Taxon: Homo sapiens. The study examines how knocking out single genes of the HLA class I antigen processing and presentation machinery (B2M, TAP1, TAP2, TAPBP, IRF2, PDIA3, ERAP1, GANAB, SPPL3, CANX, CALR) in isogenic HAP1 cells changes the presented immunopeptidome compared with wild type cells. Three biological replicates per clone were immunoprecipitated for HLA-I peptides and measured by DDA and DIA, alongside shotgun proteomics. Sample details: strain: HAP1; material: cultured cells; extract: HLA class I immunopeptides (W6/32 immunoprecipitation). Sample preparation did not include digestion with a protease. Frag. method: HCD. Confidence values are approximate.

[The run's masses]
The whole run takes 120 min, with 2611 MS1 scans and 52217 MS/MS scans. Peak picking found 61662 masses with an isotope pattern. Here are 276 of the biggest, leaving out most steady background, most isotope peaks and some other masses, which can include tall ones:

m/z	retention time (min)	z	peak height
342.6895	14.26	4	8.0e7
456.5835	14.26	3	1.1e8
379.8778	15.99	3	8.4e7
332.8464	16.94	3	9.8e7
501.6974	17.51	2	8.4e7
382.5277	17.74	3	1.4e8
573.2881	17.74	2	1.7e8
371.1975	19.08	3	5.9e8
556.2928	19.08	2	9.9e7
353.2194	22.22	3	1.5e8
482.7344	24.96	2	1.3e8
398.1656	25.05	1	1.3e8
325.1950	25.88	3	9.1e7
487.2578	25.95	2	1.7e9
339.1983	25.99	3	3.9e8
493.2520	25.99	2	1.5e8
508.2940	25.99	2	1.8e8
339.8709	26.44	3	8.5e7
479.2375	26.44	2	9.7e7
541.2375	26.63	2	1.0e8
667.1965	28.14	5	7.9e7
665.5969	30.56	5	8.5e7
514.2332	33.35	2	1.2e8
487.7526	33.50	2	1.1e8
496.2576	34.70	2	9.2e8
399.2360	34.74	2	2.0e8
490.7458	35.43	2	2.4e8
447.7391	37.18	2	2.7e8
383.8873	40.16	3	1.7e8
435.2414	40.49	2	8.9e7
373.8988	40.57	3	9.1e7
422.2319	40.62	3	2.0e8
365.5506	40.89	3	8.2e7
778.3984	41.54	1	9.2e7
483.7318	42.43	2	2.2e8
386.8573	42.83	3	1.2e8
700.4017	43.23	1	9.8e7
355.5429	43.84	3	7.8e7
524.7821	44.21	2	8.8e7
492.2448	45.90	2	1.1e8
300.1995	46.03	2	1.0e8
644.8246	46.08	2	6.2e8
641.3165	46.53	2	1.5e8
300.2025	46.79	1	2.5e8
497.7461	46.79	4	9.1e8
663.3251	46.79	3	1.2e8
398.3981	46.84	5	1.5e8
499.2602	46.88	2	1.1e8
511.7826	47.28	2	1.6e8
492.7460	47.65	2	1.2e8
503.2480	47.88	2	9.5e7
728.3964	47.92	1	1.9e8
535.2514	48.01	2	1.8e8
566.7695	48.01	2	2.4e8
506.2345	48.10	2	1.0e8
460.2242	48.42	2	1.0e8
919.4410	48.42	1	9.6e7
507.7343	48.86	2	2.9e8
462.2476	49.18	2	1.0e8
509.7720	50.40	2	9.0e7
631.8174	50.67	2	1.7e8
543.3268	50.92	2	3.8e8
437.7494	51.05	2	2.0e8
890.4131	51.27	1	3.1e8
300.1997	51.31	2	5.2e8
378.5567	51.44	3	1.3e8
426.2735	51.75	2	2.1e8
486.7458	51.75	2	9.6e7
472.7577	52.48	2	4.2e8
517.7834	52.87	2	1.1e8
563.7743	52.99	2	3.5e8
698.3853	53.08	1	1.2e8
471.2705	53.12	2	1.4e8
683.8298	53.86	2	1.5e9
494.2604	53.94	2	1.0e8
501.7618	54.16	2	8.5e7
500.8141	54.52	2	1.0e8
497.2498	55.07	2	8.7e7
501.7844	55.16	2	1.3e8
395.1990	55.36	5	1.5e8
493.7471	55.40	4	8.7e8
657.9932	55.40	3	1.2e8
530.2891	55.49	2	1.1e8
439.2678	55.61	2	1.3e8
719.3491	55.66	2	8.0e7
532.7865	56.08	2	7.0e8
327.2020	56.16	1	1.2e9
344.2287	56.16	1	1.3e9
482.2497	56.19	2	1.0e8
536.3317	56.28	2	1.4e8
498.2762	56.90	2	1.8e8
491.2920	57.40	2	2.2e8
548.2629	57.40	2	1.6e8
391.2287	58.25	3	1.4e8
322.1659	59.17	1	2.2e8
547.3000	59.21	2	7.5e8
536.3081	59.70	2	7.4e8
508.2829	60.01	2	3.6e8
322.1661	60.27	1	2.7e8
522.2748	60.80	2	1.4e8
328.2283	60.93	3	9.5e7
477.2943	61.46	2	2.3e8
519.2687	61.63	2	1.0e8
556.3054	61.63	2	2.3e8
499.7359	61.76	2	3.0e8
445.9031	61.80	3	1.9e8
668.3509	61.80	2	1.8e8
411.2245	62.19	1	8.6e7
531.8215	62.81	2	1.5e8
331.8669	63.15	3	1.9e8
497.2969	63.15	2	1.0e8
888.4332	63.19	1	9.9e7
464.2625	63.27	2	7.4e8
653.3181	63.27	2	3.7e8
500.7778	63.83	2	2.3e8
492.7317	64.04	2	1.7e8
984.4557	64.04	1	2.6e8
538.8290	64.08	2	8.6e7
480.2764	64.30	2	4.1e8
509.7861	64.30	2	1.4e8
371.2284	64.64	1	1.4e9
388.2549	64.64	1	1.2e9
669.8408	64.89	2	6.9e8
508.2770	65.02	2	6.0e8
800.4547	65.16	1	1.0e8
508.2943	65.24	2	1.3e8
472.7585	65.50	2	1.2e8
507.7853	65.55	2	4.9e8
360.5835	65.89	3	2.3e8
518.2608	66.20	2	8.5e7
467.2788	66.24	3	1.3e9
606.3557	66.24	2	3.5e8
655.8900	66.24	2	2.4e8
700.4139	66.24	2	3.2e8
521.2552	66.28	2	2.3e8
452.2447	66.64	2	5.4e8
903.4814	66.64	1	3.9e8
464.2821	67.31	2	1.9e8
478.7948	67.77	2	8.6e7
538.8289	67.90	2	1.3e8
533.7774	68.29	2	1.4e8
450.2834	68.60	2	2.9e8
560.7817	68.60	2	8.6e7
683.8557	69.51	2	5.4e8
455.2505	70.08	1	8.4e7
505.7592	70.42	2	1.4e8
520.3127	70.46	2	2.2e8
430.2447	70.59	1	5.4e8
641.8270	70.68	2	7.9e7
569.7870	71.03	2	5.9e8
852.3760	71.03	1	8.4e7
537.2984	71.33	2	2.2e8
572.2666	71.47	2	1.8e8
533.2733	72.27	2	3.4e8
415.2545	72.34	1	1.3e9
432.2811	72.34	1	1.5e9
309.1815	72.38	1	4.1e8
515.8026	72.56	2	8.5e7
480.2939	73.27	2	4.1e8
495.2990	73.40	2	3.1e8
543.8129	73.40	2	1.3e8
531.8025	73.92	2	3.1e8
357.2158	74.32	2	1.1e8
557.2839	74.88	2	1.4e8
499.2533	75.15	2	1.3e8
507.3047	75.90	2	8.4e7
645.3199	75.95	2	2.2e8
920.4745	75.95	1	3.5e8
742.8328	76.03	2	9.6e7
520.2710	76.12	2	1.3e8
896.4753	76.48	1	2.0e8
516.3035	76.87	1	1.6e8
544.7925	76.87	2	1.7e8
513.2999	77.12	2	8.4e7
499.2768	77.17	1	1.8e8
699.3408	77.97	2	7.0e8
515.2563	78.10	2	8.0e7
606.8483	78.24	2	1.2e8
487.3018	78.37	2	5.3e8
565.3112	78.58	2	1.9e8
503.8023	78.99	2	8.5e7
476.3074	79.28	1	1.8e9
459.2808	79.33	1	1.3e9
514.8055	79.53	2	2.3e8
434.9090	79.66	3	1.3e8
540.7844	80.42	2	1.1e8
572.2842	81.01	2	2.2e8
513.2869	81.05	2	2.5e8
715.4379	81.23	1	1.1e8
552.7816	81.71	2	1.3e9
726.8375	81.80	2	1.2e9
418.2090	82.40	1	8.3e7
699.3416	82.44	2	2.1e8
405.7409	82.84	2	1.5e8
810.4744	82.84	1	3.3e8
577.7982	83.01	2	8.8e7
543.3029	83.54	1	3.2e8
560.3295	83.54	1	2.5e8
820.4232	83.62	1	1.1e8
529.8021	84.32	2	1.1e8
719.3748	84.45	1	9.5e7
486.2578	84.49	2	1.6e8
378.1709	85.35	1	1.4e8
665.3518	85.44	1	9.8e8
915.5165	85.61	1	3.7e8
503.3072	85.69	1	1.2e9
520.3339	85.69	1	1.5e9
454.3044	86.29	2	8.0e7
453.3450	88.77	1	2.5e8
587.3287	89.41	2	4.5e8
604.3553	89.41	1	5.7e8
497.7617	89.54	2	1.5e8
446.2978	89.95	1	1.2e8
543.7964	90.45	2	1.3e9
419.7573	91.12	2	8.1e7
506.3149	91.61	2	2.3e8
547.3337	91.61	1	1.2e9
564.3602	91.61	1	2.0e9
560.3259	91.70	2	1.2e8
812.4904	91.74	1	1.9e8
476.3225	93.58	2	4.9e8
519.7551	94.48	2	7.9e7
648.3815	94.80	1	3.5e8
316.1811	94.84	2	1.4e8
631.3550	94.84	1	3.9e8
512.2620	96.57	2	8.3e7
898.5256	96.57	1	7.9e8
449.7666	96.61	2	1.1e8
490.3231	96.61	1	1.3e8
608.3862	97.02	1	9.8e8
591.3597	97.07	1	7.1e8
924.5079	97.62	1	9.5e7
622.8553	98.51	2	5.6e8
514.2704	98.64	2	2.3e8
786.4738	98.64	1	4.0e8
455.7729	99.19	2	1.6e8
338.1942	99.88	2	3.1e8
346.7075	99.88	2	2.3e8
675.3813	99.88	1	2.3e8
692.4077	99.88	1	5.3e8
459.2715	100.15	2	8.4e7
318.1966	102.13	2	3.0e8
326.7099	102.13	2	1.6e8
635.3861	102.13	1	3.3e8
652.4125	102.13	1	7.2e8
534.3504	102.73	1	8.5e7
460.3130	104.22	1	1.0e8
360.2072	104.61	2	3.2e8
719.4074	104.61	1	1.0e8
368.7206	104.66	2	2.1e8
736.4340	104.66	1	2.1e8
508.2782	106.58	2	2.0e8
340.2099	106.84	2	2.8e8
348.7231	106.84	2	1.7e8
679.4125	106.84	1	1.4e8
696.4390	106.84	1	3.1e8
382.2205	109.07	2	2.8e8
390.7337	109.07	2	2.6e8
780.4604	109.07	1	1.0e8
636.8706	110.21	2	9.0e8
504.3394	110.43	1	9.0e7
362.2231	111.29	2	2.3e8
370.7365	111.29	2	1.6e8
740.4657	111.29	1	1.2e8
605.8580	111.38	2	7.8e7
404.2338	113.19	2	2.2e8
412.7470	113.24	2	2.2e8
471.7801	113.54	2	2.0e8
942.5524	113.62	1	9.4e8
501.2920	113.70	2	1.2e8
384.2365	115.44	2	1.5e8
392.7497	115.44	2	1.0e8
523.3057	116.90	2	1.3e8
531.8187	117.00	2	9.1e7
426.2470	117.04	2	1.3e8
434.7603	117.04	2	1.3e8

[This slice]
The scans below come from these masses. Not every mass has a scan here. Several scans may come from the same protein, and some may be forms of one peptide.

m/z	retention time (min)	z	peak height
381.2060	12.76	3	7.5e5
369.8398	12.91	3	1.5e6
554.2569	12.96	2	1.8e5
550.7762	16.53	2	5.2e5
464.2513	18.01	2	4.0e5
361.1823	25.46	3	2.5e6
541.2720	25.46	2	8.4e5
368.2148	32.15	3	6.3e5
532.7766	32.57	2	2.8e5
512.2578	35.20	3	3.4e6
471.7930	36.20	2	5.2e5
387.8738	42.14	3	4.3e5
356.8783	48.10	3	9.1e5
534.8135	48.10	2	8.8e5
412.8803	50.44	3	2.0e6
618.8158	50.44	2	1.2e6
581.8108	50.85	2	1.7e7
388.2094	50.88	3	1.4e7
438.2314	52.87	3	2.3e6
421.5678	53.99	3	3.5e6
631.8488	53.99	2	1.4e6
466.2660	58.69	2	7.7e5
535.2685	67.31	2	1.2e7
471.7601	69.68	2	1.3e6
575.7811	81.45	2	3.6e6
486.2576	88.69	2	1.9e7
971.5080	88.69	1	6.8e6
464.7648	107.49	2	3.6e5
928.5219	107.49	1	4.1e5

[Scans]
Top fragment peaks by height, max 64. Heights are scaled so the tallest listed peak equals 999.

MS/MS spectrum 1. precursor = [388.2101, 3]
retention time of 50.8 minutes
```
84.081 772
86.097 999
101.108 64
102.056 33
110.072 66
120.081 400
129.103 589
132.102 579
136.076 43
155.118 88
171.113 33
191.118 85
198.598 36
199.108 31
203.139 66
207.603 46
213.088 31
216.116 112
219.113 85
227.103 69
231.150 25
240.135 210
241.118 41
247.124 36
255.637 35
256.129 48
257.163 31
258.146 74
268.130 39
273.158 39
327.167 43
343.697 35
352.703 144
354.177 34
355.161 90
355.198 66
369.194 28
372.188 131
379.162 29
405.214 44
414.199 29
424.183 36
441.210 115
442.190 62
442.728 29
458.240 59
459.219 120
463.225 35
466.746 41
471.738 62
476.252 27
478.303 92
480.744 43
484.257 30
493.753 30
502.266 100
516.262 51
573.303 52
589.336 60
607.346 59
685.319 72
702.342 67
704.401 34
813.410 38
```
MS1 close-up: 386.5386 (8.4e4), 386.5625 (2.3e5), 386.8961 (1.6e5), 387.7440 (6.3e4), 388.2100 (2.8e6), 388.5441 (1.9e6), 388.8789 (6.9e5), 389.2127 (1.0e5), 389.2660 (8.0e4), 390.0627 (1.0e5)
Ion assignments: y1 = 132.102 | y2 = 203.139 | y4 = 478.303 | y5 = 607.346 | y6 = 704.401 | y6^2 = 352.703 | b2 = 258.146 | b3 = 372.188 | b4 = 459.219 | b6 = 685.319 | b7 = 813.410 | b8^2 = 480.744 | b9^2 = 516.262 | y5-H2O = 589.336 | y6-H2O^2 = 343.697 | b2-H2O = 240.135 | b2-NH3 = 241.118 | b3-H2O = 354.177 | b3-NH3 = 355.161 | b4-H2O = 441.210 | b4-NH3 = 442.190 | b8-H2O^2 = 471.738 | a1 = 101.108 | int. FA-CO = 191.118 | int. PE-CO = 199.108 | int. FA = 219.113 | int. PE = 227.103 | int. PEK = 355.198 | int. EKF = 405.214 | int. EKFA = 476.252 | int. PEKF = 502.266 | int. PEKFA = 573.303 | immonium K-NH3 = 84.081 | immonium L/I = 86.097 | immonium E = 102.056 | immonium F = 120.081
Ranking:
* KENSPEKFAL, near certain

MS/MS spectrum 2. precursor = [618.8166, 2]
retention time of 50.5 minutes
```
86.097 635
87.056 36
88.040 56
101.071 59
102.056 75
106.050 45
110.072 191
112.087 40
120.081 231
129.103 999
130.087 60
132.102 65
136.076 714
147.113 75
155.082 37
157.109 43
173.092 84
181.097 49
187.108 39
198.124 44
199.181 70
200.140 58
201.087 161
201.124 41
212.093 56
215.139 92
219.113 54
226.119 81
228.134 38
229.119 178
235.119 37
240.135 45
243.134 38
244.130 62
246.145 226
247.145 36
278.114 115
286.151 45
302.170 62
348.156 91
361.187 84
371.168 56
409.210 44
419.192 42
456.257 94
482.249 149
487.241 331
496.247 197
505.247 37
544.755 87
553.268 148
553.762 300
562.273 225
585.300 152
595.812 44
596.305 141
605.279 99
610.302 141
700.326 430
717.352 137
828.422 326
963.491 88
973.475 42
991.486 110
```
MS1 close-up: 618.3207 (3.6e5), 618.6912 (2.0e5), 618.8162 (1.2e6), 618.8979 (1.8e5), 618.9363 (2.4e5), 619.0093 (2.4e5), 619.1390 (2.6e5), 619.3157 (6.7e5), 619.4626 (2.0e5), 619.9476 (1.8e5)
Ion assignments: y1 = 132.102 | y2 = 246.145 | y3 = 409.210 | b2 = 286.151 | b4 = 456.257 | b5 = 585.300 | b6 = 700.326 | b7 = 828.422 | b8 = 991.486 | b8^2 = 496.247 | b9^2 = 553.268 | y2-H2O = 228.134 | y2-NH3 = 229.119 | b8-H2O = 973.475 | b8-H2O^2 = 487.241 | b9-NH3^2 = 544.755 | a8 = 963.491 | parent-NH3^2 = 610.302 | int. LE-CO = 215.139 | int. LE = 243.134 | int. DK = 244.130 | int. YN = 278.114 | immonium L/I = 86.097 | immonium N = 87.056 | immonium D = 88.040 | immonium E = 102.056 | immonium R-NH3 = 112.087 | immonium Y = 136.076
Ranking:
* REGLEDKYNL, near certain

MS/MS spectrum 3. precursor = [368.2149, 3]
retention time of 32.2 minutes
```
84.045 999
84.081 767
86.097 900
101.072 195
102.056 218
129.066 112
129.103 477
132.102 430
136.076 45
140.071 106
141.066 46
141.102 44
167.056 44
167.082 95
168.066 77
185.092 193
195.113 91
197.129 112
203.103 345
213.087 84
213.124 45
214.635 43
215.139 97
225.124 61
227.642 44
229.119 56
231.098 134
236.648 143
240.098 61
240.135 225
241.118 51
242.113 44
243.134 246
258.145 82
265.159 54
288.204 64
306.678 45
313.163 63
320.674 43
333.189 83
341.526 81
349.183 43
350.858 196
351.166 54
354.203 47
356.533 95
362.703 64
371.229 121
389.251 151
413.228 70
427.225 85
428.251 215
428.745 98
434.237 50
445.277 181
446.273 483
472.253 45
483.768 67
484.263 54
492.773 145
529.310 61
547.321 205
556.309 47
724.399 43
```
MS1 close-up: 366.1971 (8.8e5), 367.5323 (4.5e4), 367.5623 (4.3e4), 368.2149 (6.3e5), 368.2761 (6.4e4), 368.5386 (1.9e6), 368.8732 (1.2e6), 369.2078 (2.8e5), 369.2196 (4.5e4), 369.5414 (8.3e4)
Ion assignments: y1 = 132.102 | y2 = 288.204 | y3 = 389.251 | y4 = 446.273 | y5 = 547.321 | b2 = 258.145 | b3 = 371.229 | b4 = 428.251 | b5 = 556.309 | y4-H2O^2 = 214.635 | y5-H2O = 529.310 | y5-H2O^2 = 265.159 | b2-H2O = 240.135 | b2-NH3 = 241.118 | b3-NH3 = 354.203 | b7-NH3^2 = 349.183 | immonium E-H2O = 84.045 | immonium K-NH3 = 84.081 | immonium L/I = 86.097 | immonium Q = 101.072 | immonium E = 102.056
Ranking:
* KELGQTGTRL, near certain

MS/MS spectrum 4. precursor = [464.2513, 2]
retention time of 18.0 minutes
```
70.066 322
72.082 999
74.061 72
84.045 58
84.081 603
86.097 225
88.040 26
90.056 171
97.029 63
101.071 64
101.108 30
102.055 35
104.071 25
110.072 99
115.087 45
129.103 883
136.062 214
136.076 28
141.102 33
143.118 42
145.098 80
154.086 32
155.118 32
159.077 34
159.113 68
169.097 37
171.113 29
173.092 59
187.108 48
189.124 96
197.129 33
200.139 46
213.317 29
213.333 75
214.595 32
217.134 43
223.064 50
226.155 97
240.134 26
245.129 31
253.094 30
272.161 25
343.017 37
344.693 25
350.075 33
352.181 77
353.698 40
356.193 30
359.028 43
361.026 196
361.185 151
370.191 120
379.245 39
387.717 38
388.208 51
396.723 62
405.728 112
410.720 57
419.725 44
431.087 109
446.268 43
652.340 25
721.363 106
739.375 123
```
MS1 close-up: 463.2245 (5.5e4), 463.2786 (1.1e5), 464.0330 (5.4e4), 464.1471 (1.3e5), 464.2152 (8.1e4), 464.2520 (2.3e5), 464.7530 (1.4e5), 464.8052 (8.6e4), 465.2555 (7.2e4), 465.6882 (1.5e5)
Ion assignments: y1 = 90.056 | y2 = 189.124 | b3 = 379.245 | b6 = 652.340 | b7 = 739.375 | b7^2 = 370.191 | b8^2 = 419.725 | y2-H2O = 171.113 | b7-H2O = 721.363 | b7-H2O^2 = 361.185 | b8-H2O^2 = 410.720 | a1 = 101.108 | immonium V = 72.082 | immonium T = 74.061 | immonium K-NH3 = 84.081 | immonium L/I = 86.097 | immonium D = 88.040 | immonium H = 110.072
Ranking:
* KLHDGTSVA, very likely

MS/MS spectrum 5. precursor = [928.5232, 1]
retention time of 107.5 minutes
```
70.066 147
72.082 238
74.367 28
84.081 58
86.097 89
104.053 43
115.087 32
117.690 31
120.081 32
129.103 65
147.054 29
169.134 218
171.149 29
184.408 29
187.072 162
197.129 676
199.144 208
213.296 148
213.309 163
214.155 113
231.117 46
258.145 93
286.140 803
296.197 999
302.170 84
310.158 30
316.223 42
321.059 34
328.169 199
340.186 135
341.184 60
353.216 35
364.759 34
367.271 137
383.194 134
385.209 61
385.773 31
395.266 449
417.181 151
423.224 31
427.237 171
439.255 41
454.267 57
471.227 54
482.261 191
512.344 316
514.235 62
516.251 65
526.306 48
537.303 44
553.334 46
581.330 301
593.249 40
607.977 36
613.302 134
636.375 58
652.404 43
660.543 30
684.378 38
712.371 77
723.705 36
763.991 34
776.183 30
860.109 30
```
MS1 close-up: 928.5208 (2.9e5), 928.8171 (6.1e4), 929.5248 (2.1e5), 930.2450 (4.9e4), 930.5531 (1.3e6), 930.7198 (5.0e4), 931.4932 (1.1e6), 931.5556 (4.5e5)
Ion assignments: y3 = 316.223 | y5 = 512.344 | b2 = 187.072 | b3 = 286.140 | b4 = 417.181 | b5 = 514.235 | b6 = 613.302 | b7 = 712.371 | y2-H2O = 199.144 | a3 = 258.145 | a7 = 684.378 | int. PVV = 296.197 | int. VMP = 328.169 | int. PVVV = 395.266 | int. VMPV = 427.237 | immonium P = 70.066 | immonium V = 72.082 | immonium M = 104.053
Ranking:
* GEVMPVVVV, near certain

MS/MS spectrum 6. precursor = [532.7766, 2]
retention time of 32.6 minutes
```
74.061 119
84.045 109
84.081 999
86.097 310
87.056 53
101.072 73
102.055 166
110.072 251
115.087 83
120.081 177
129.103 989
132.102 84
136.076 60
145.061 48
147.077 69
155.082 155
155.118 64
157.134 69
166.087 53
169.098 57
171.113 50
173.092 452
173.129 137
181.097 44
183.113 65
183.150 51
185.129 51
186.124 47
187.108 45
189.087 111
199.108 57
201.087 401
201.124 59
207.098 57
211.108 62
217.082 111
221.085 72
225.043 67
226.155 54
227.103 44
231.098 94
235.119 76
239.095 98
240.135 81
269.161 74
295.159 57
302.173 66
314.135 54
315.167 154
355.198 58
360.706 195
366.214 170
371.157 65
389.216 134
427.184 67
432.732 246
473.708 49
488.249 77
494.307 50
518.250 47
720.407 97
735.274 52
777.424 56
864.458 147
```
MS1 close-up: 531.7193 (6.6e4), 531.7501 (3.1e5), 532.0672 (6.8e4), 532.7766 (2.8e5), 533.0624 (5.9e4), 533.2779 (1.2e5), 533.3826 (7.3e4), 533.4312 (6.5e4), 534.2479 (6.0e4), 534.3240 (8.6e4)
Ion assignments: y1 = 132.102 | y2 = 269.161 | y3 = 366.214 | y4 = 494.307 | y6 = 720.407 | y6^2 = 360.706 | y7 = 777.424 | y7^2 = 389.216 | y8 = 864.458 | y8^2 = 432.732 | b2 = 201.087 | y9-H2O^2 = 488.249 | a2 = 173.092 | int. PEK = 355.198 | int. ESGP = 371.157 | immonium E-H2O = 84.045 | immonium K-NH3 = 84.081 | immonium L/I = 86.097 | immonium E = 102.055 | immonium H = 110.072
Ranking:
* AESGPEKPHL, near certain

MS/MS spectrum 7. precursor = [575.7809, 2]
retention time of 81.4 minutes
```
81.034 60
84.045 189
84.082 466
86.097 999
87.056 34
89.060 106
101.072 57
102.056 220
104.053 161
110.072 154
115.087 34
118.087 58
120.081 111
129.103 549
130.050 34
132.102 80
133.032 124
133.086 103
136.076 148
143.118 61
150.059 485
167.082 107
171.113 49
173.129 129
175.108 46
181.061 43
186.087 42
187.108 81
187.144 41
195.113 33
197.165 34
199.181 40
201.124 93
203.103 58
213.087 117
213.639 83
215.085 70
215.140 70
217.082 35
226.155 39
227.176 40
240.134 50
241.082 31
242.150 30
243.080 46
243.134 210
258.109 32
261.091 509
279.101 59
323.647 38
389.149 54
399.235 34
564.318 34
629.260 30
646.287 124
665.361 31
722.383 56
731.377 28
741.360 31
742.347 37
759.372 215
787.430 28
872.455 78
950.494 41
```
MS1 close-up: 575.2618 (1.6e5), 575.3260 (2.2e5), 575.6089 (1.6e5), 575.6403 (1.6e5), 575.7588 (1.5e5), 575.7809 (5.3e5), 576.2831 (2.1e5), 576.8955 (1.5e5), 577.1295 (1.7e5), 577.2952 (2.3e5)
Ion assignments: y1 = 150.059 | y2 = 279.101 | b5 = 646.287 | b5^2 = 323.647 | b6 = 759.372 | b7 = 872.455 | y2-H2O = 261.091 | b2-H2O = 240.134 | b5-NH3 = 629.260 | b6-H2O = 741.360 | b6-NH3 = 742.347 | a6 = 731.377 | int. MEQ = 389.149 | immonium E-H2O = 84.045 | immonium K-NH3 = 84.082 | immonium L/I = 86.097 | immonium Q = 101.072 | immonium E = 102.056 | immonium M = 104.053
Ranking:
* KEMEQLLEM, near certain

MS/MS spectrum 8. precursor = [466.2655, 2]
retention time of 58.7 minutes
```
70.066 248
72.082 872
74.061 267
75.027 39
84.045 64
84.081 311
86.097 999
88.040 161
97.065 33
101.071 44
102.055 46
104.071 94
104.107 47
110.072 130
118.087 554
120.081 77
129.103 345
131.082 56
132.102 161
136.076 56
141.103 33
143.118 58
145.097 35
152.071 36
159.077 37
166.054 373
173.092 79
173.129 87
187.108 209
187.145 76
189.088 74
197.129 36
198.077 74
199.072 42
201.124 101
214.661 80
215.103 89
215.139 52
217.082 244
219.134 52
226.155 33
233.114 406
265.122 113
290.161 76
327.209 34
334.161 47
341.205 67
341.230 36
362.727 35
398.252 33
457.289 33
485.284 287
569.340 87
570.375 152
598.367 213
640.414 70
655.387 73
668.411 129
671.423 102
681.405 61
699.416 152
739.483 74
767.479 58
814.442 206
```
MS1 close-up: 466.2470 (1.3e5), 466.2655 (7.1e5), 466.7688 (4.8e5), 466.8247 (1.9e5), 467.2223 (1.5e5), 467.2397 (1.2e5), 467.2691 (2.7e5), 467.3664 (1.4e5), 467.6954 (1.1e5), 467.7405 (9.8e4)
Ion assignments: y1 = 118.087 | y2 = 233.114 | y3 = 334.161 | b3 = 341.230 | b4 = 398.252 | b5 = 485.284 | b6 = 598.367 | b7 = 699.416 | b8 = 814.442 | y2-H2O = 215.103 | b7-H2O = 681.405 | b7-H2O^2 = 341.205 | a5 = 457.289 | a6 = 570.375 | a7 = 671.423 | int. SL-CO = 173.129 | int. LT-CO = 187.145 | int. TD-CO = 189.088 | int. LT-H2O = 197.129 | int. TD-H2O = 199.072 | int. SL = 201.124 | int. LT = 215.139 | int. TD = 217.082 | immonium V = 72.082 | immonium T = 74.061 | immonium L/I = 86.097 | immonium D = 88.040
Ranking:
* RLAGSLTDV, near certain

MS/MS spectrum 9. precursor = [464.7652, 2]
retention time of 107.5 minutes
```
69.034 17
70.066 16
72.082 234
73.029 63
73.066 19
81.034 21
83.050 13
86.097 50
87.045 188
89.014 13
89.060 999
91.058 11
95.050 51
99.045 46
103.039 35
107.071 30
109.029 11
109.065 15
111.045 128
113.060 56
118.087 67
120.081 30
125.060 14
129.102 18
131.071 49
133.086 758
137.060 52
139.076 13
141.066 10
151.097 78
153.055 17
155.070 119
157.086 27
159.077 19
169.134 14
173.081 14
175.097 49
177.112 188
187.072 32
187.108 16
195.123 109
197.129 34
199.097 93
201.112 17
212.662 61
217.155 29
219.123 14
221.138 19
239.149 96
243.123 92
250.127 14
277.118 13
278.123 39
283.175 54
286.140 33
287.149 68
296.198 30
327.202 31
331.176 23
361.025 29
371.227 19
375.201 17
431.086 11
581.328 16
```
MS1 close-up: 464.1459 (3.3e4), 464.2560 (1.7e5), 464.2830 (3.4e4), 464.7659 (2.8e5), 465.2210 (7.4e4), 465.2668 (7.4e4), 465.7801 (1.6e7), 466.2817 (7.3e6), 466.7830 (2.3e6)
Ion assignments: y1 = 118.087 | y2 = 217.155 | b2 = 187.072 | b3 = 286.140 | a2 = 159.077 | immonium P = 70.066 | immonium V = 72.082
Ranking:
* GEVMPVVVV, very likely

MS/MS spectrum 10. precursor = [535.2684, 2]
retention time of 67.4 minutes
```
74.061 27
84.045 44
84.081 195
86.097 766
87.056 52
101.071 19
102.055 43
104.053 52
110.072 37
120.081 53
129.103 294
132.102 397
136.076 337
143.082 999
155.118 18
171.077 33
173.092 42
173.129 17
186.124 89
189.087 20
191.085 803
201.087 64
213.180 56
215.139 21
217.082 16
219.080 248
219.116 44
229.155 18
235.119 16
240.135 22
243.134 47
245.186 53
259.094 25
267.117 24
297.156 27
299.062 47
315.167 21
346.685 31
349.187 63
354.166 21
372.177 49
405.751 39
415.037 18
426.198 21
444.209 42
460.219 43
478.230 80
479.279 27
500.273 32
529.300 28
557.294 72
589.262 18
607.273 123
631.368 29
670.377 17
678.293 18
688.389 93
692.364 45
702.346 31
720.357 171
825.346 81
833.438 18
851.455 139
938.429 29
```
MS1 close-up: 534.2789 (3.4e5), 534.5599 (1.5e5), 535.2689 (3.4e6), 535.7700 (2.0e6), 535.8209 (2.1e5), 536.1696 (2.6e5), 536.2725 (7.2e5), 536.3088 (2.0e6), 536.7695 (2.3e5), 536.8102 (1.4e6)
Ion assignments: y1 = 132.102 | y2 = 245.186 | y5 = 631.368 | y6 = 688.389 | y7 = 851.455 | b2 = 219.080 | b7 = 825.346 | b8 = 938.429 | y6-H2O = 670.377 | y7-H2O = 833.438 | b6-H2O = 678.293 | a2 = 191.085 | int. GK = 186.124 | int. EL-CO = 215.139 | int. EL = 243.134 | int. EE = 259.094 | int. GKE-H2O = 297.156 | int. GKE = 315.167 | int. YGK = 349.187 | int. EEL-H2O = 354.166 | int. EEL = 372.177 | int. GKEE = 444.209 | int. YGKE = 478.230 | int. KEEL = 500.273 | immonium E-H2O = 84.045 | immonium K-NH3 = 84.081 | immonium L/I = 86.097 | immonium E = 102.055 | immonium M = 104.053 | immonium Y = 136.076
Ranking:
* SMYGKEELL, near certain

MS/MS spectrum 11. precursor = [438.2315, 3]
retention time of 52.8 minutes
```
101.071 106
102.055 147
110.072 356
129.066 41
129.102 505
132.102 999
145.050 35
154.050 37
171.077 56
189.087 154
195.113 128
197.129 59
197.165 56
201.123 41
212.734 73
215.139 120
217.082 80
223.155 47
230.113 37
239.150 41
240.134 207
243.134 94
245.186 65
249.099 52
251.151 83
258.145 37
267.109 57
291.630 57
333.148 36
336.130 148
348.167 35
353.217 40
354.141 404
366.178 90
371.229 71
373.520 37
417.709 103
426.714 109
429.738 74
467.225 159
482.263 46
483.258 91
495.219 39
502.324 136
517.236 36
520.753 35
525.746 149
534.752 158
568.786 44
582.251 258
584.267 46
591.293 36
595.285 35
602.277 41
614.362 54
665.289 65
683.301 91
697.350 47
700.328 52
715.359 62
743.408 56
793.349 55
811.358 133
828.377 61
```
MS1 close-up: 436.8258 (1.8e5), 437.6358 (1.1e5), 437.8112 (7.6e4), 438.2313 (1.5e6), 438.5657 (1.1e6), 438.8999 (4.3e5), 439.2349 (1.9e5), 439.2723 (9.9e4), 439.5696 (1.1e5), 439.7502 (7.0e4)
Ion assignments: y1 = 132.102 | y2 = 245.186 | y4 = 502.324 | b2 = 217.082 | b3 = 354.141 | b4 = 467.225 | b5 = 582.251 | b5^2 = 291.630 | b6 = 683.301 | b7 = 811.358 | b9^2 = 534.752 | b10^2 = 591.293 | b3-H2O = 336.130 | b6-H2O = 665.289 | b6-H2O^2 = 333.148 | b7-H2O = 793.349 | b9-H2O^2 = 525.746 | a2 = 189.087 | int. EL-CO = 215.139 | int. HL-CO = 223.155 | int. TQ = 230.113 | int. KE-H2O = 240.134 | int. EL = 243.134 | int. EH-H2O = 249.099 | int. HL = 251.151 | int. KE = 258.145 | int. EH = 267.109 | int. KEL-H2O = 353.217 | int. HLD = 366.178 | int. KEL = 371.229 | int. EHLD = 495.219 | immonium Q = 101.071 | immonium E = 102.055 | immonium H = 110.072
Ranking:
* SEHLDTQKELL, near certain

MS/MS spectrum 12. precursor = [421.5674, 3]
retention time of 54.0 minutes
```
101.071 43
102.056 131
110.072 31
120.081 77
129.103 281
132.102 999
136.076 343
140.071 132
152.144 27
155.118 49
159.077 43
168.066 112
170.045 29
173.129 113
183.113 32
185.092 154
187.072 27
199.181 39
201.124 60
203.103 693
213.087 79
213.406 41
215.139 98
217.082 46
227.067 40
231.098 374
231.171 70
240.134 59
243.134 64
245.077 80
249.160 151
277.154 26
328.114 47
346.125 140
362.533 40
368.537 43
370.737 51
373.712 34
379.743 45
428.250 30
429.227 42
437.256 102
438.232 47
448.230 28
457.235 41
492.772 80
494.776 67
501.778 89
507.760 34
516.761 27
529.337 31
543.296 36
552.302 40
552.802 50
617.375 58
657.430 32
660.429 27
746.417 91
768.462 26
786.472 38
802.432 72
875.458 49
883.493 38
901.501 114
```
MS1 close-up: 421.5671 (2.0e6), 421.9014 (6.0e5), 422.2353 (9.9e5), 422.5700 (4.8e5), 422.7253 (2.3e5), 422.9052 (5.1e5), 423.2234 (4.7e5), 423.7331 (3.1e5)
Ion assignments: y1 = 132.102 | y2 = 231.171 | y6 = 660.429 | b2 = 231.098 | b3 = 346.125 | b9^2 = 516.761 | b2-H2O = 213.087 | b3-H2O = 328.114 | b8-H2O^2 = 457.235 | b9-H2O^2 = 507.760 | a2 = 203.103 | int. TV-CO = 173.129 | int. TV-H2O = 183.113 | int. TV = 201.124 | int. LT = 215.139 | int. ED-CO = 217.082 | int. ED-H2O = 227.067 | int. ED = 245.077 | immonium E = 102.056
Ranking:
* TEDEKSKLTVL, near certain

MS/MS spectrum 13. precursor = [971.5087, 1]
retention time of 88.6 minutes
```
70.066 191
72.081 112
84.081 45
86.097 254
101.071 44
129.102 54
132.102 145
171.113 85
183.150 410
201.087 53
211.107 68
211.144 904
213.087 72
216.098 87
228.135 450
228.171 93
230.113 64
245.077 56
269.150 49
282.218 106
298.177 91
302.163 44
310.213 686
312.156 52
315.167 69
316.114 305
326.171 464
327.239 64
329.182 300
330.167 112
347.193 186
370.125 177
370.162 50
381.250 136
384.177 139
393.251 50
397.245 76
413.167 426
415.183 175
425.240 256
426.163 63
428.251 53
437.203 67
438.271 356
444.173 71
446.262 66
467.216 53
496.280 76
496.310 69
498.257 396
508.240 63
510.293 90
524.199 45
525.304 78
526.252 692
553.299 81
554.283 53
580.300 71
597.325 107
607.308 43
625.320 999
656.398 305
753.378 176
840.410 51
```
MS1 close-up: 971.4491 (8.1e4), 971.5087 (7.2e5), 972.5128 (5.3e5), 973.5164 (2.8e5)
Ion assignments: y1 = 132.102 | y3 = 347.193 | y4 = 446.262 | y6 = 656.398 | b2 = 201.087 | b3 = 316.114 | b4 = 413.167 | b5 = 526.252 | b6 = 625.320 | b7 = 753.378 | b8 = 840.410 | y3-H2O = 329.182 | y4-H2O = 428.251 | b5-H2O = 508.240 | b6-H2O = 607.308 | a5 = 498.257 | a6 = 597.325 | int. PLV = 310.213 | int. VQS = 315.167 | int. DPL = 326.171 | int. DPLV = 425.240 | int. PLVQ = 438.271 | int. PLVQS = 525.304 | immonium P = 70.066 | immonium V = 72.081 | immonium L/I = 86.097 | immonium Q = 101.071
Ranking:
* AEDPLVQSL, near certain

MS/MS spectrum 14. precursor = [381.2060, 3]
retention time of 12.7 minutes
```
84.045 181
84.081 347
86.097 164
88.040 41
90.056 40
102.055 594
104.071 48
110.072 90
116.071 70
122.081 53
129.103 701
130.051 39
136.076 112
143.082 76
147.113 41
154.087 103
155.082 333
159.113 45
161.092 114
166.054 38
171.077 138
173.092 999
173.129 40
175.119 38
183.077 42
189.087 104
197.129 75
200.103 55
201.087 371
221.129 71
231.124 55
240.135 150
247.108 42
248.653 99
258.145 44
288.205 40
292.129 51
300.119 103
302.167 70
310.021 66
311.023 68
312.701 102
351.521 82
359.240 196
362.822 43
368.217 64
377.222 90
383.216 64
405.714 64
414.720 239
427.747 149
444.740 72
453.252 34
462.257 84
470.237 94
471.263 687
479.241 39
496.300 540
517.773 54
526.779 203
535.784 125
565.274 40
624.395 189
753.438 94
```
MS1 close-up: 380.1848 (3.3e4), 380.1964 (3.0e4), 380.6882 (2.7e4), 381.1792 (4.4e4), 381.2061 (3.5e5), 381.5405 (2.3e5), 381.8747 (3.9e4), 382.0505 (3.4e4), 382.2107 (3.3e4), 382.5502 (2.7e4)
Ion assignments: y2 = 288.205 | y3 = 359.240 | y4 = 496.300 | y4^2 = 248.653 | y5 = 624.395 | y5^2 = 312.701 | y6 = 753.438 | y6^2 = 377.222 | y7^2 = 427.747 | y8^2 = 471.263 | y9^2 = 535.784 | b2 = 201.087 | y6-H2O^2 = 368.217 | y8-H2O^2 = 462.257 | y9-H2O^2 = 526.779 | b2-H2O = 183.077 | a2 = 173.092 | int. ST-CO = 161.092 | int. ST-H2O = 171.077 | int. ST = 189.087 | int. EK-H2O = 240.135 | int. EK = 258.145 | immonium E-H2O = 84.045 | immonium K-NH3 = 84.081 | immonium L/I = 86.097 | immonium E = 102.055 | immonium H = 110.072
Ranking:
* AESTEKHARL, near certain

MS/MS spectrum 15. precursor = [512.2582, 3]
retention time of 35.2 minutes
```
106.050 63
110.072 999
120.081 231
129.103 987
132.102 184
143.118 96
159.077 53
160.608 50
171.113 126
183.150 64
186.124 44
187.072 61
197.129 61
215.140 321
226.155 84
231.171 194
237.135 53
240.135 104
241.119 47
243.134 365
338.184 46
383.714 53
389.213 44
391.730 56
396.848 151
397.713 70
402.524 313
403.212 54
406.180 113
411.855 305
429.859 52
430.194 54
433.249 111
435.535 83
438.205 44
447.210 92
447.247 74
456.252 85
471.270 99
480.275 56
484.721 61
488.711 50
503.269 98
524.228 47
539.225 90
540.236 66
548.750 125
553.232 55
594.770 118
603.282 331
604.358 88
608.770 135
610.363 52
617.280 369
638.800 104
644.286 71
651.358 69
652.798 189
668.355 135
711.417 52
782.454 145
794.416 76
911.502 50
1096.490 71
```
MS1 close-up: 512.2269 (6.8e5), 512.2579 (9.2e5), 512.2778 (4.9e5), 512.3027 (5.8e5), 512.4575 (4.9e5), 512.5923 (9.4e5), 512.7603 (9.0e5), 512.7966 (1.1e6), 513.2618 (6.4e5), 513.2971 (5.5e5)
Ion assignments: y1 = 132.102 | y2 = 231.171 | b8^2 = 484.721 | b9 = 1096.490 | b9^2 = 548.750 | b10^2 = 617.280 | b11^2 = 652.798 | b2-H2O = 240.135 | b2-NH3 = 241.119 | b9-NH3^2 = 540.236 | b10-NH3^2 = 608.770 | b11-NH3^2 = 644.286 | immonium H = 110.072
Ranking:
* KELEESHDQHAVL, very likely
Probable co-eluting peptide: IEATKNHVL [z=2] - b2 = 243.134 | y6 = 711.417 | y7 = 782.454 | b7 = 794.416 | y8 = 911.502

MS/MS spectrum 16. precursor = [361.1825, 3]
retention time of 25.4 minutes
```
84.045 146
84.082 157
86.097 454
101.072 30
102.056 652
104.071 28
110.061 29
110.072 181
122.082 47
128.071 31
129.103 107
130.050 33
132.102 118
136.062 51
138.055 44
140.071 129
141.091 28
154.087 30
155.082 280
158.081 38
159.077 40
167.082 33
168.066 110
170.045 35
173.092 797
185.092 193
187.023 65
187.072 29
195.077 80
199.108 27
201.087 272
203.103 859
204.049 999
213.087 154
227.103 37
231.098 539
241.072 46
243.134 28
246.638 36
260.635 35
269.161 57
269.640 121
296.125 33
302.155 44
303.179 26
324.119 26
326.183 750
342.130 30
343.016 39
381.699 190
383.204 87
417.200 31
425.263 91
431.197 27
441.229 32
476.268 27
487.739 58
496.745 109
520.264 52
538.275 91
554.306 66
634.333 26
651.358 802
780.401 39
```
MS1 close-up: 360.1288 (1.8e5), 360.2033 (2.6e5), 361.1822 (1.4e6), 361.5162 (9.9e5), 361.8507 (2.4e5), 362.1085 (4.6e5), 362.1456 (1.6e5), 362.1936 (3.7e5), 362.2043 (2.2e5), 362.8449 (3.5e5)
Ion assignments: y1 = 132.102 | y2 = 269.161 | y3 = 425.263 | y4 = 554.306 | y5 = 651.358 | y5^2 = 326.183 | y6 = 780.401 | y7^2 = 441.229 | b2 = 201.087 | y5-NH3 = 634.333 | y6-H2O^2 = 381.699 | y8-H2O^2 = 496.745 | a2 = 173.092 | int. EP-CO = 199.108 | int. ET-CO = 203.103 | int. ET-H2O = 213.087 | int. EP = 227.103 | int. ET = 231.098 | int. PER = 383.204 | int. PERH = 520.264 | immonium E-H2O = 84.045 | immonium L/I = 86.097 | immonium E = 102.056 | immonium H = 110.072
Ranking:
* AETEPERHL, near certain

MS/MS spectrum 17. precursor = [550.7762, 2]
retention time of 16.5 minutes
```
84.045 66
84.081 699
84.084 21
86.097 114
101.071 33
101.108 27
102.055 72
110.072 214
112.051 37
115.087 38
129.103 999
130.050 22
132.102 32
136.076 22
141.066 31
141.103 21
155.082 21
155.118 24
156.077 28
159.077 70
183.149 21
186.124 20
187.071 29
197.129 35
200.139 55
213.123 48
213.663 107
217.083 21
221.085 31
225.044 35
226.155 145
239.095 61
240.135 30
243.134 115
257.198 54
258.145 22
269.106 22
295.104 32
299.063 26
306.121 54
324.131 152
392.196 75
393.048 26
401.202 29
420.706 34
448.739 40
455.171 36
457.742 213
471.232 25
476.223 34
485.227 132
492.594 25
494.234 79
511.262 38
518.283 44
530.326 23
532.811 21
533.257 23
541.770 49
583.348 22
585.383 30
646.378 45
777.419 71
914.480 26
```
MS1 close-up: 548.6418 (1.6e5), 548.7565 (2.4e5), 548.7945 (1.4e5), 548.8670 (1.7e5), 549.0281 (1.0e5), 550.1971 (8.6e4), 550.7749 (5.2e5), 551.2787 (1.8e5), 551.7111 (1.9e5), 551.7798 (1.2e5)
Ion assignments: y1 = 132.102 | y4 = 518.283 | y5 = 646.378 | y6 = 777.419 | y7 = 914.480 | y7^2 = 457.742 | b2 = 187.071 | b3 = 324.131 | b4 = 455.171 | b7^2 = 420.706 | b8^2 = 485.227 | y2-H2O = 243.134 | y7-H2O^2 = 448.739 | b3-H2O = 306.121 | b8-H2O^2 = 476.223 | a2 = 159.077 | parent-H2O^2 = 541.770 | immonium E-H2O = 84.045 | immonium K-NH3 = 84.081 | immonium L/I = 86.097 | immonium K = 101.108 | immonium E = 102.055 | immonium H = 110.072
Ranking:
* GEHMKKEEL, near certain

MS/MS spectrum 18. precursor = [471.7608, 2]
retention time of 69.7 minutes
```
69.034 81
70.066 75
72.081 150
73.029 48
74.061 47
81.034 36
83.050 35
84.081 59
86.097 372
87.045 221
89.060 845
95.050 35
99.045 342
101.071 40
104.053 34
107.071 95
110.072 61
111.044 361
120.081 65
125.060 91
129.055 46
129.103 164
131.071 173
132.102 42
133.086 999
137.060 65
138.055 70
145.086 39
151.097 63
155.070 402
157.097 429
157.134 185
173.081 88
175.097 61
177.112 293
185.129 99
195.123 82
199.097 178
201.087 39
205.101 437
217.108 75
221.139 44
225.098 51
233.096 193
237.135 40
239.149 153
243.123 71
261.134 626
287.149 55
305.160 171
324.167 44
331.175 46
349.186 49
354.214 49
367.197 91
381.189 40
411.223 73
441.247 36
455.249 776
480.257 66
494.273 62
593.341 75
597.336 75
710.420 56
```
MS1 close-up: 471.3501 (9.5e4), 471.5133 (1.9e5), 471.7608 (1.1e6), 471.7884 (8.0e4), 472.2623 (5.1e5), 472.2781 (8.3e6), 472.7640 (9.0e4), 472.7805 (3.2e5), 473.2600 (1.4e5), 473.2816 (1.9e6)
Ion assignments: y3 = 354.214 | y4 = 441.247 | y6 = 597.336 | y7 = 710.420 | b2 = 233.096 | a1 = 74.061 | a2 = 205.101 | immonium V = 72.081 | immonium L/I = 86.097 | immonium M = 104.053 | immonium H = 110.072
Ranking:
* TMLGVSHVV, near certain

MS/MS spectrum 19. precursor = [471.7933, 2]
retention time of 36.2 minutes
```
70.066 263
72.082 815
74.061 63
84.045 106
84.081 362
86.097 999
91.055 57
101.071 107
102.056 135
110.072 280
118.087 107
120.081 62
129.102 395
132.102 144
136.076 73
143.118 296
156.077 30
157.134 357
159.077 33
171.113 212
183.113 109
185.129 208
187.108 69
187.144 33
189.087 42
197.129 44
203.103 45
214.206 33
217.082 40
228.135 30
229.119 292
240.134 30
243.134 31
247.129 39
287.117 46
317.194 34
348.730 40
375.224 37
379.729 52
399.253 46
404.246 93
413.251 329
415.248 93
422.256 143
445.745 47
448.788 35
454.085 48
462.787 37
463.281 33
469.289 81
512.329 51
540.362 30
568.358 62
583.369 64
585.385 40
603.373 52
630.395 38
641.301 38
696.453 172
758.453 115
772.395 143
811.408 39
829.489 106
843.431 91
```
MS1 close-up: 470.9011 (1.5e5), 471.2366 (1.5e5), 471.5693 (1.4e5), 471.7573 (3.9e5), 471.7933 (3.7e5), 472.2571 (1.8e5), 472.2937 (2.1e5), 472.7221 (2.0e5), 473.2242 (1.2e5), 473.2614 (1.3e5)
Ion assignments: y1 = 118.087 | y2 = 247.129 | y3 = 375.224 | y5 = 630.395 | y6 = 758.453 | y6^2 = 379.729 | y7 = 829.489 | y7^2 = 415.248 | b2 = 185.129 | b4 = 469.289 | b5 = 568.358 | b6 = 696.453 | b6^2 = 348.730 | b7^2 = 413.251 | y2-H2O = 229.119 | b7-H2O^2 = 404.246 | a2 = 157.134 | a5 = 540.362 | parent-H2O^2 = 462.787 | parent-NH3^2 = 463.281 | int. QRVK = 512.329 | immonium V = 72.082 | immonium E-H2O = 84.045 | immonium K-NH3 = 84.081 | immonium L/I = 86.097 | immonium Q = 101.071 | immonium E = 102.056
Ranking:
* LAQRVKEV, near certain

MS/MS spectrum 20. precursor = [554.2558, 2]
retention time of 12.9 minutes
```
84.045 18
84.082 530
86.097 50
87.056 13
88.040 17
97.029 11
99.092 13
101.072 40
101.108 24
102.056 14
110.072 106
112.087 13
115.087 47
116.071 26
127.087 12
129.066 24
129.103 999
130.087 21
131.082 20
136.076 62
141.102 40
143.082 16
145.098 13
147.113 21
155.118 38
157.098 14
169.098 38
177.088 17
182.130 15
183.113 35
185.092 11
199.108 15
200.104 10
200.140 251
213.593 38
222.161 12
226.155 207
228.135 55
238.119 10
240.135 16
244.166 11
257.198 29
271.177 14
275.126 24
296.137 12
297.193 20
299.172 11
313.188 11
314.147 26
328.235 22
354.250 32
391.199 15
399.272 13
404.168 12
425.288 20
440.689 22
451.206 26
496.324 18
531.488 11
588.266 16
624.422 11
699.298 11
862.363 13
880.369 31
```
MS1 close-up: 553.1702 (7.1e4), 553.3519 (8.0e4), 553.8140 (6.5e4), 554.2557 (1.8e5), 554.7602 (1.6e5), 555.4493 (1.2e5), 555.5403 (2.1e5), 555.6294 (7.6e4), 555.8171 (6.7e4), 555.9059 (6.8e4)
Ion assignments: y2 = 177.088 | y3 = 314.147 | y4 = 451.206 | y5 = 588.266 | y7 = 880.369 | y7^2 = 440.689 | b2 = 228.135 | b3 = 391.199 | y3-H2O = 296.137 | y6-H2O = 699.298 | y7-H2O = 862.363 | a1 = 87.056 | a2 = 200.140 | int. EHH = 404.168 | immonium E-H2O = 84.045 | immonium L/I = 86.097 | immonium E = 102.056 | immonium H = 110.072 | immonium Y = 136.076
Ranking:
* NLYEHHHSA, near certain

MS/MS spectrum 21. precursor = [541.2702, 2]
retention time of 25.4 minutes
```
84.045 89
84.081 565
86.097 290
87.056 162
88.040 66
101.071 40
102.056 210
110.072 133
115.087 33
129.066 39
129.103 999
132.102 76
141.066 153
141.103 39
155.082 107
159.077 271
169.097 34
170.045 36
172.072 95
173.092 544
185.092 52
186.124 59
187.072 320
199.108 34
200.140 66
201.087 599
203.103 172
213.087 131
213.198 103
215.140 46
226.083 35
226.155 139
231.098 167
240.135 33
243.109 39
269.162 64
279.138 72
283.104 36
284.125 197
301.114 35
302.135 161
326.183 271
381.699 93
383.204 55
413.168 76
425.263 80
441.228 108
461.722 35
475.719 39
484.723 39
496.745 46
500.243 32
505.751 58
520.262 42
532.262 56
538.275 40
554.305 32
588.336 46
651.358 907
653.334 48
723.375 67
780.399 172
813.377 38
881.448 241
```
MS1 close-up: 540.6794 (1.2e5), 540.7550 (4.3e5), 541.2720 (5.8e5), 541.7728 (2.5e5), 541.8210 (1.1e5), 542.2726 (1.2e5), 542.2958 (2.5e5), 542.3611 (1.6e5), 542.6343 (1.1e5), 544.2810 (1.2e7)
The same neutral mass as scan 16, in a different charge state and at about the same time. Recurring here: that scan's y1, y2, y3, y4, y5, y5^2, y6 and y7^2.
Ion assignments: y1 = 132.102 | y2 = 269.162 | y3 = 425.263 | y4 = 554.305 | y5 = 651.358 | y5^2 = 326.183 | y6 = 780.399 | y7 = 881.448 | y7^2 = 441.228 | y8^2 = 505.751 | b2 = 201.087 | b3 = 302.135 | b7 = 813.377 | b8^2 = 475.719 | y6-H2O^2 = 381.699 | y8-H2O^2 = 496.745 | b3-H2O = 284.125 | b4-H2O = 413.168 | a2 = 173.092 | parent-H2O^2 = 532.262 | int. ET-CO = 203.103 | int. ET-H2O = 213.087 | int. ET = 231.098 | int. PER = 383.204 | int. PERH = 520.262 | immonium E-H2O = 84.045 | immonium L/I = 86.097 | immonium E = 102.056 | immonium H = 110.072
Ranking:
* AETEPERHL, near certain

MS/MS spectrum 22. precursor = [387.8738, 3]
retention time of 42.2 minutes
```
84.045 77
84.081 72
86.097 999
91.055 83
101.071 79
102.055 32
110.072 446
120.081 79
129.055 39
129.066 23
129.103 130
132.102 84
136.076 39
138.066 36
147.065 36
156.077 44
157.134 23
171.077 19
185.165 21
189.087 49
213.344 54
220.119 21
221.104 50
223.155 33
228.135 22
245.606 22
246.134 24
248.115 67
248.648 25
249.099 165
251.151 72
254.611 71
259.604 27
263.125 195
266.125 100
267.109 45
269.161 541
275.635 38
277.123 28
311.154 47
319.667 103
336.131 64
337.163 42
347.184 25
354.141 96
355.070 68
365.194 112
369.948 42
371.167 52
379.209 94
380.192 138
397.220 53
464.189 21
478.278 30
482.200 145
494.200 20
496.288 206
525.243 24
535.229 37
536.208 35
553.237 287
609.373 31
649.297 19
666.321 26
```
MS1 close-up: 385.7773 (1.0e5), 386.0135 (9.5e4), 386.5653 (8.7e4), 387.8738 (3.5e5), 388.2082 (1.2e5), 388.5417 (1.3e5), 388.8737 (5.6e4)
Ion assignments: y1 = 132.102 | y2 = 269.161 | y3 = 397.220 | y4 = 496.288 | y4^2 = 248.648 | y5 = 609.373 | b3 = 354.141 | b4 = 482.200 | b5 = 553.237 | b5^2 = 277.123 | b6 = 666.321 | y2-H2O = 251.151 | y3-H2O = 379.209 | y3-NH3 = 380.192 | y4-H2O = 478.278 | b3-H2O = 336.131 | b4-H2O = 464.189 | b5-H2O = 535.229 | b5-NH3 = 536.208 | b6-NH3 = 649.297 | a2 = 189.087 | a5 = 525.243 | int. VQ = 228.135 | int. EH-H2O = 249.099 | int. HQ = 266.125 | int. EH = 267.109 | int. HQA = 337.163 | int. VQH = 365.194 | immonium E-H2O = 84.045 | immonium L/I = 86.097 | immonium Q = 101.071 | immonium E = 102.055 | immonium H = 110.072
Ranking:
* SEHQAIVQHL, near certain

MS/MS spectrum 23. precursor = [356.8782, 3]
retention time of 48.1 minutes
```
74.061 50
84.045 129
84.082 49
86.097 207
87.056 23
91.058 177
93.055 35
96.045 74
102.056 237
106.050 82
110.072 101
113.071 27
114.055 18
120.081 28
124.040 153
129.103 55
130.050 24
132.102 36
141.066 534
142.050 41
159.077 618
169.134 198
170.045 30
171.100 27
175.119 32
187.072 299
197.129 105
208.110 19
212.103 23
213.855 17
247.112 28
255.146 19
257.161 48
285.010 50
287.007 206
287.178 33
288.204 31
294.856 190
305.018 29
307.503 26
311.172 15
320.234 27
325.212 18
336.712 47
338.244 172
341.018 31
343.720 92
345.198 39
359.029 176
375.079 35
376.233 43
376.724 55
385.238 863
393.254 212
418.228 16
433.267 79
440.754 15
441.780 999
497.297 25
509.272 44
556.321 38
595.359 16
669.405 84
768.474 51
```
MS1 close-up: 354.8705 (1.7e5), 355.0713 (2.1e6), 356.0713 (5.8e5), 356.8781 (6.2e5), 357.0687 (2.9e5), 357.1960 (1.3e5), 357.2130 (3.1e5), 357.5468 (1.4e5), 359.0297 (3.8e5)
Ion assignments: y1 = 132.102 | y2 = 288.204 | y4^2 = 287.178 | y5^2 = 343.720 | y6^2 = 393.254 | y7^2 = 441.780 | y7^3 = 294.856 | b2 = 187.072 | y4-NH3 = 556.321 | y5-NH3 = 669.405 | y6-NH3 = 768.474 | y7-NH3^2 = 433.267 | y8-H2O^2 = 497.297 | a2 = 159.077 | int. PVIRE = 595.359 | immonium E-H2O = 84.045 | immonium L/I = 86.097 | immonium E = 102.056
Ranking:
* GEPVIRERL, near certain

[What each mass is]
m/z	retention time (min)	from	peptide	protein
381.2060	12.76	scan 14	AESTEKHARL	HUWE1
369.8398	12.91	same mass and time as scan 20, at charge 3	NLYEHHHSA	LSS
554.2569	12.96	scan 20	NLYEHHHSA	LSS
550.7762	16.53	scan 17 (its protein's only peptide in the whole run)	GEHMKKEEL	HSPBAP1 (rests on one peptide)
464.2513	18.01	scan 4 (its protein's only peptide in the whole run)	KLHDGTSVA	ADCK5 (rests on one peptide)
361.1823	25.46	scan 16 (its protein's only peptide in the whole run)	AETEPERHL	NKX3-1 (rests on one peptide)
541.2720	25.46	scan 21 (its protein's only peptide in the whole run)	AETEPERHL	NKX3-1 (rests on one peptide)
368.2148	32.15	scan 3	KELGQTGTRL	AUP1
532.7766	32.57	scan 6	AESGPEKPHL	PIH1D1
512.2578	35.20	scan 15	KELEESHDQHAVL	HUWE1
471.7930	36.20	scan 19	LAQRVKEV	AUP1
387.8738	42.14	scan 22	SEHQAIVQHL	PDCD11
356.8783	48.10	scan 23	GEPVIRERL	HUWE1
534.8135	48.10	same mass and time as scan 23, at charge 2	GEPVIRERL	HUWE1
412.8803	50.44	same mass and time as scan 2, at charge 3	REGLEDKYNL	PIH1D1
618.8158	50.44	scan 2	REGLEDKYNL	PIH1D1
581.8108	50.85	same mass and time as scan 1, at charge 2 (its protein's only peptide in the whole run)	KENSPEKFAL	SMARCB1 (rests on one peptide)
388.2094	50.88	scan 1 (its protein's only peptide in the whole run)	KENSPEKFAL	SMARCB1 (rests on one peptide)
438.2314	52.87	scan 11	SEHLDTQKELL	KIF20A
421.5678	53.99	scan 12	TEDEKSKLTVL	OPTN
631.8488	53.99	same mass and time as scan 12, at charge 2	TEDEKSKLTVL	OPTN
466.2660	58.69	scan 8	RLAGSLTDV	SGSM3
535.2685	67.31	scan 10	SMYGKEELL	KIF20A
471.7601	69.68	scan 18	TMLGVSHVV	ACTL6A
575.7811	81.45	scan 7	KEMEQLLEM	KNSTRN
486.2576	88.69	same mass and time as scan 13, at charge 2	AEDPLVQSL	LSS
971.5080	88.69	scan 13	AEDPLVQSL	LSS
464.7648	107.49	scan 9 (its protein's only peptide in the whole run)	GEVMPVVVV	SNRNP25 (rests on one peptide)
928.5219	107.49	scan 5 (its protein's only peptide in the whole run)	GEVMPVVVV	SNRNP25 (rests on one peptide)

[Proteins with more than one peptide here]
- Scans 2 and 6: 2 peptides of PIH1 domain-containing protein 1 (PIH1D1, Q9NWS0). These scans cover residues 147-156 and 201-210 of its 290 residues.
- Scans 3 and 19: 2 peptides of Lipid droplet-regulating VLDL assembly factor AUP1 (AUP1, Q9Y679). These scans cover residues 250-259 and 300-307 of its 410 residues.
- Scans 10 and 11: 2 peptides of Kinesin-like protein KIF20A (KIF20A, O95235). These scans cover residues 556-564 and 608-618 of its 890 residues.
- Scans 13 and 20: 2 peptides of Lanosterol synthase (LSS, P48449). These scans cover residues 251-259 and 301-309 of its 732 residues.
- Scans 14, 15 and 23: 3 peptides of E3 ubiquitin-protein ligase HUWE1 (HUWE1, Q7Z6Z7). These scans cover residues 1283-1291, 2167-2176 and 3865-3877 of its 4374 residues.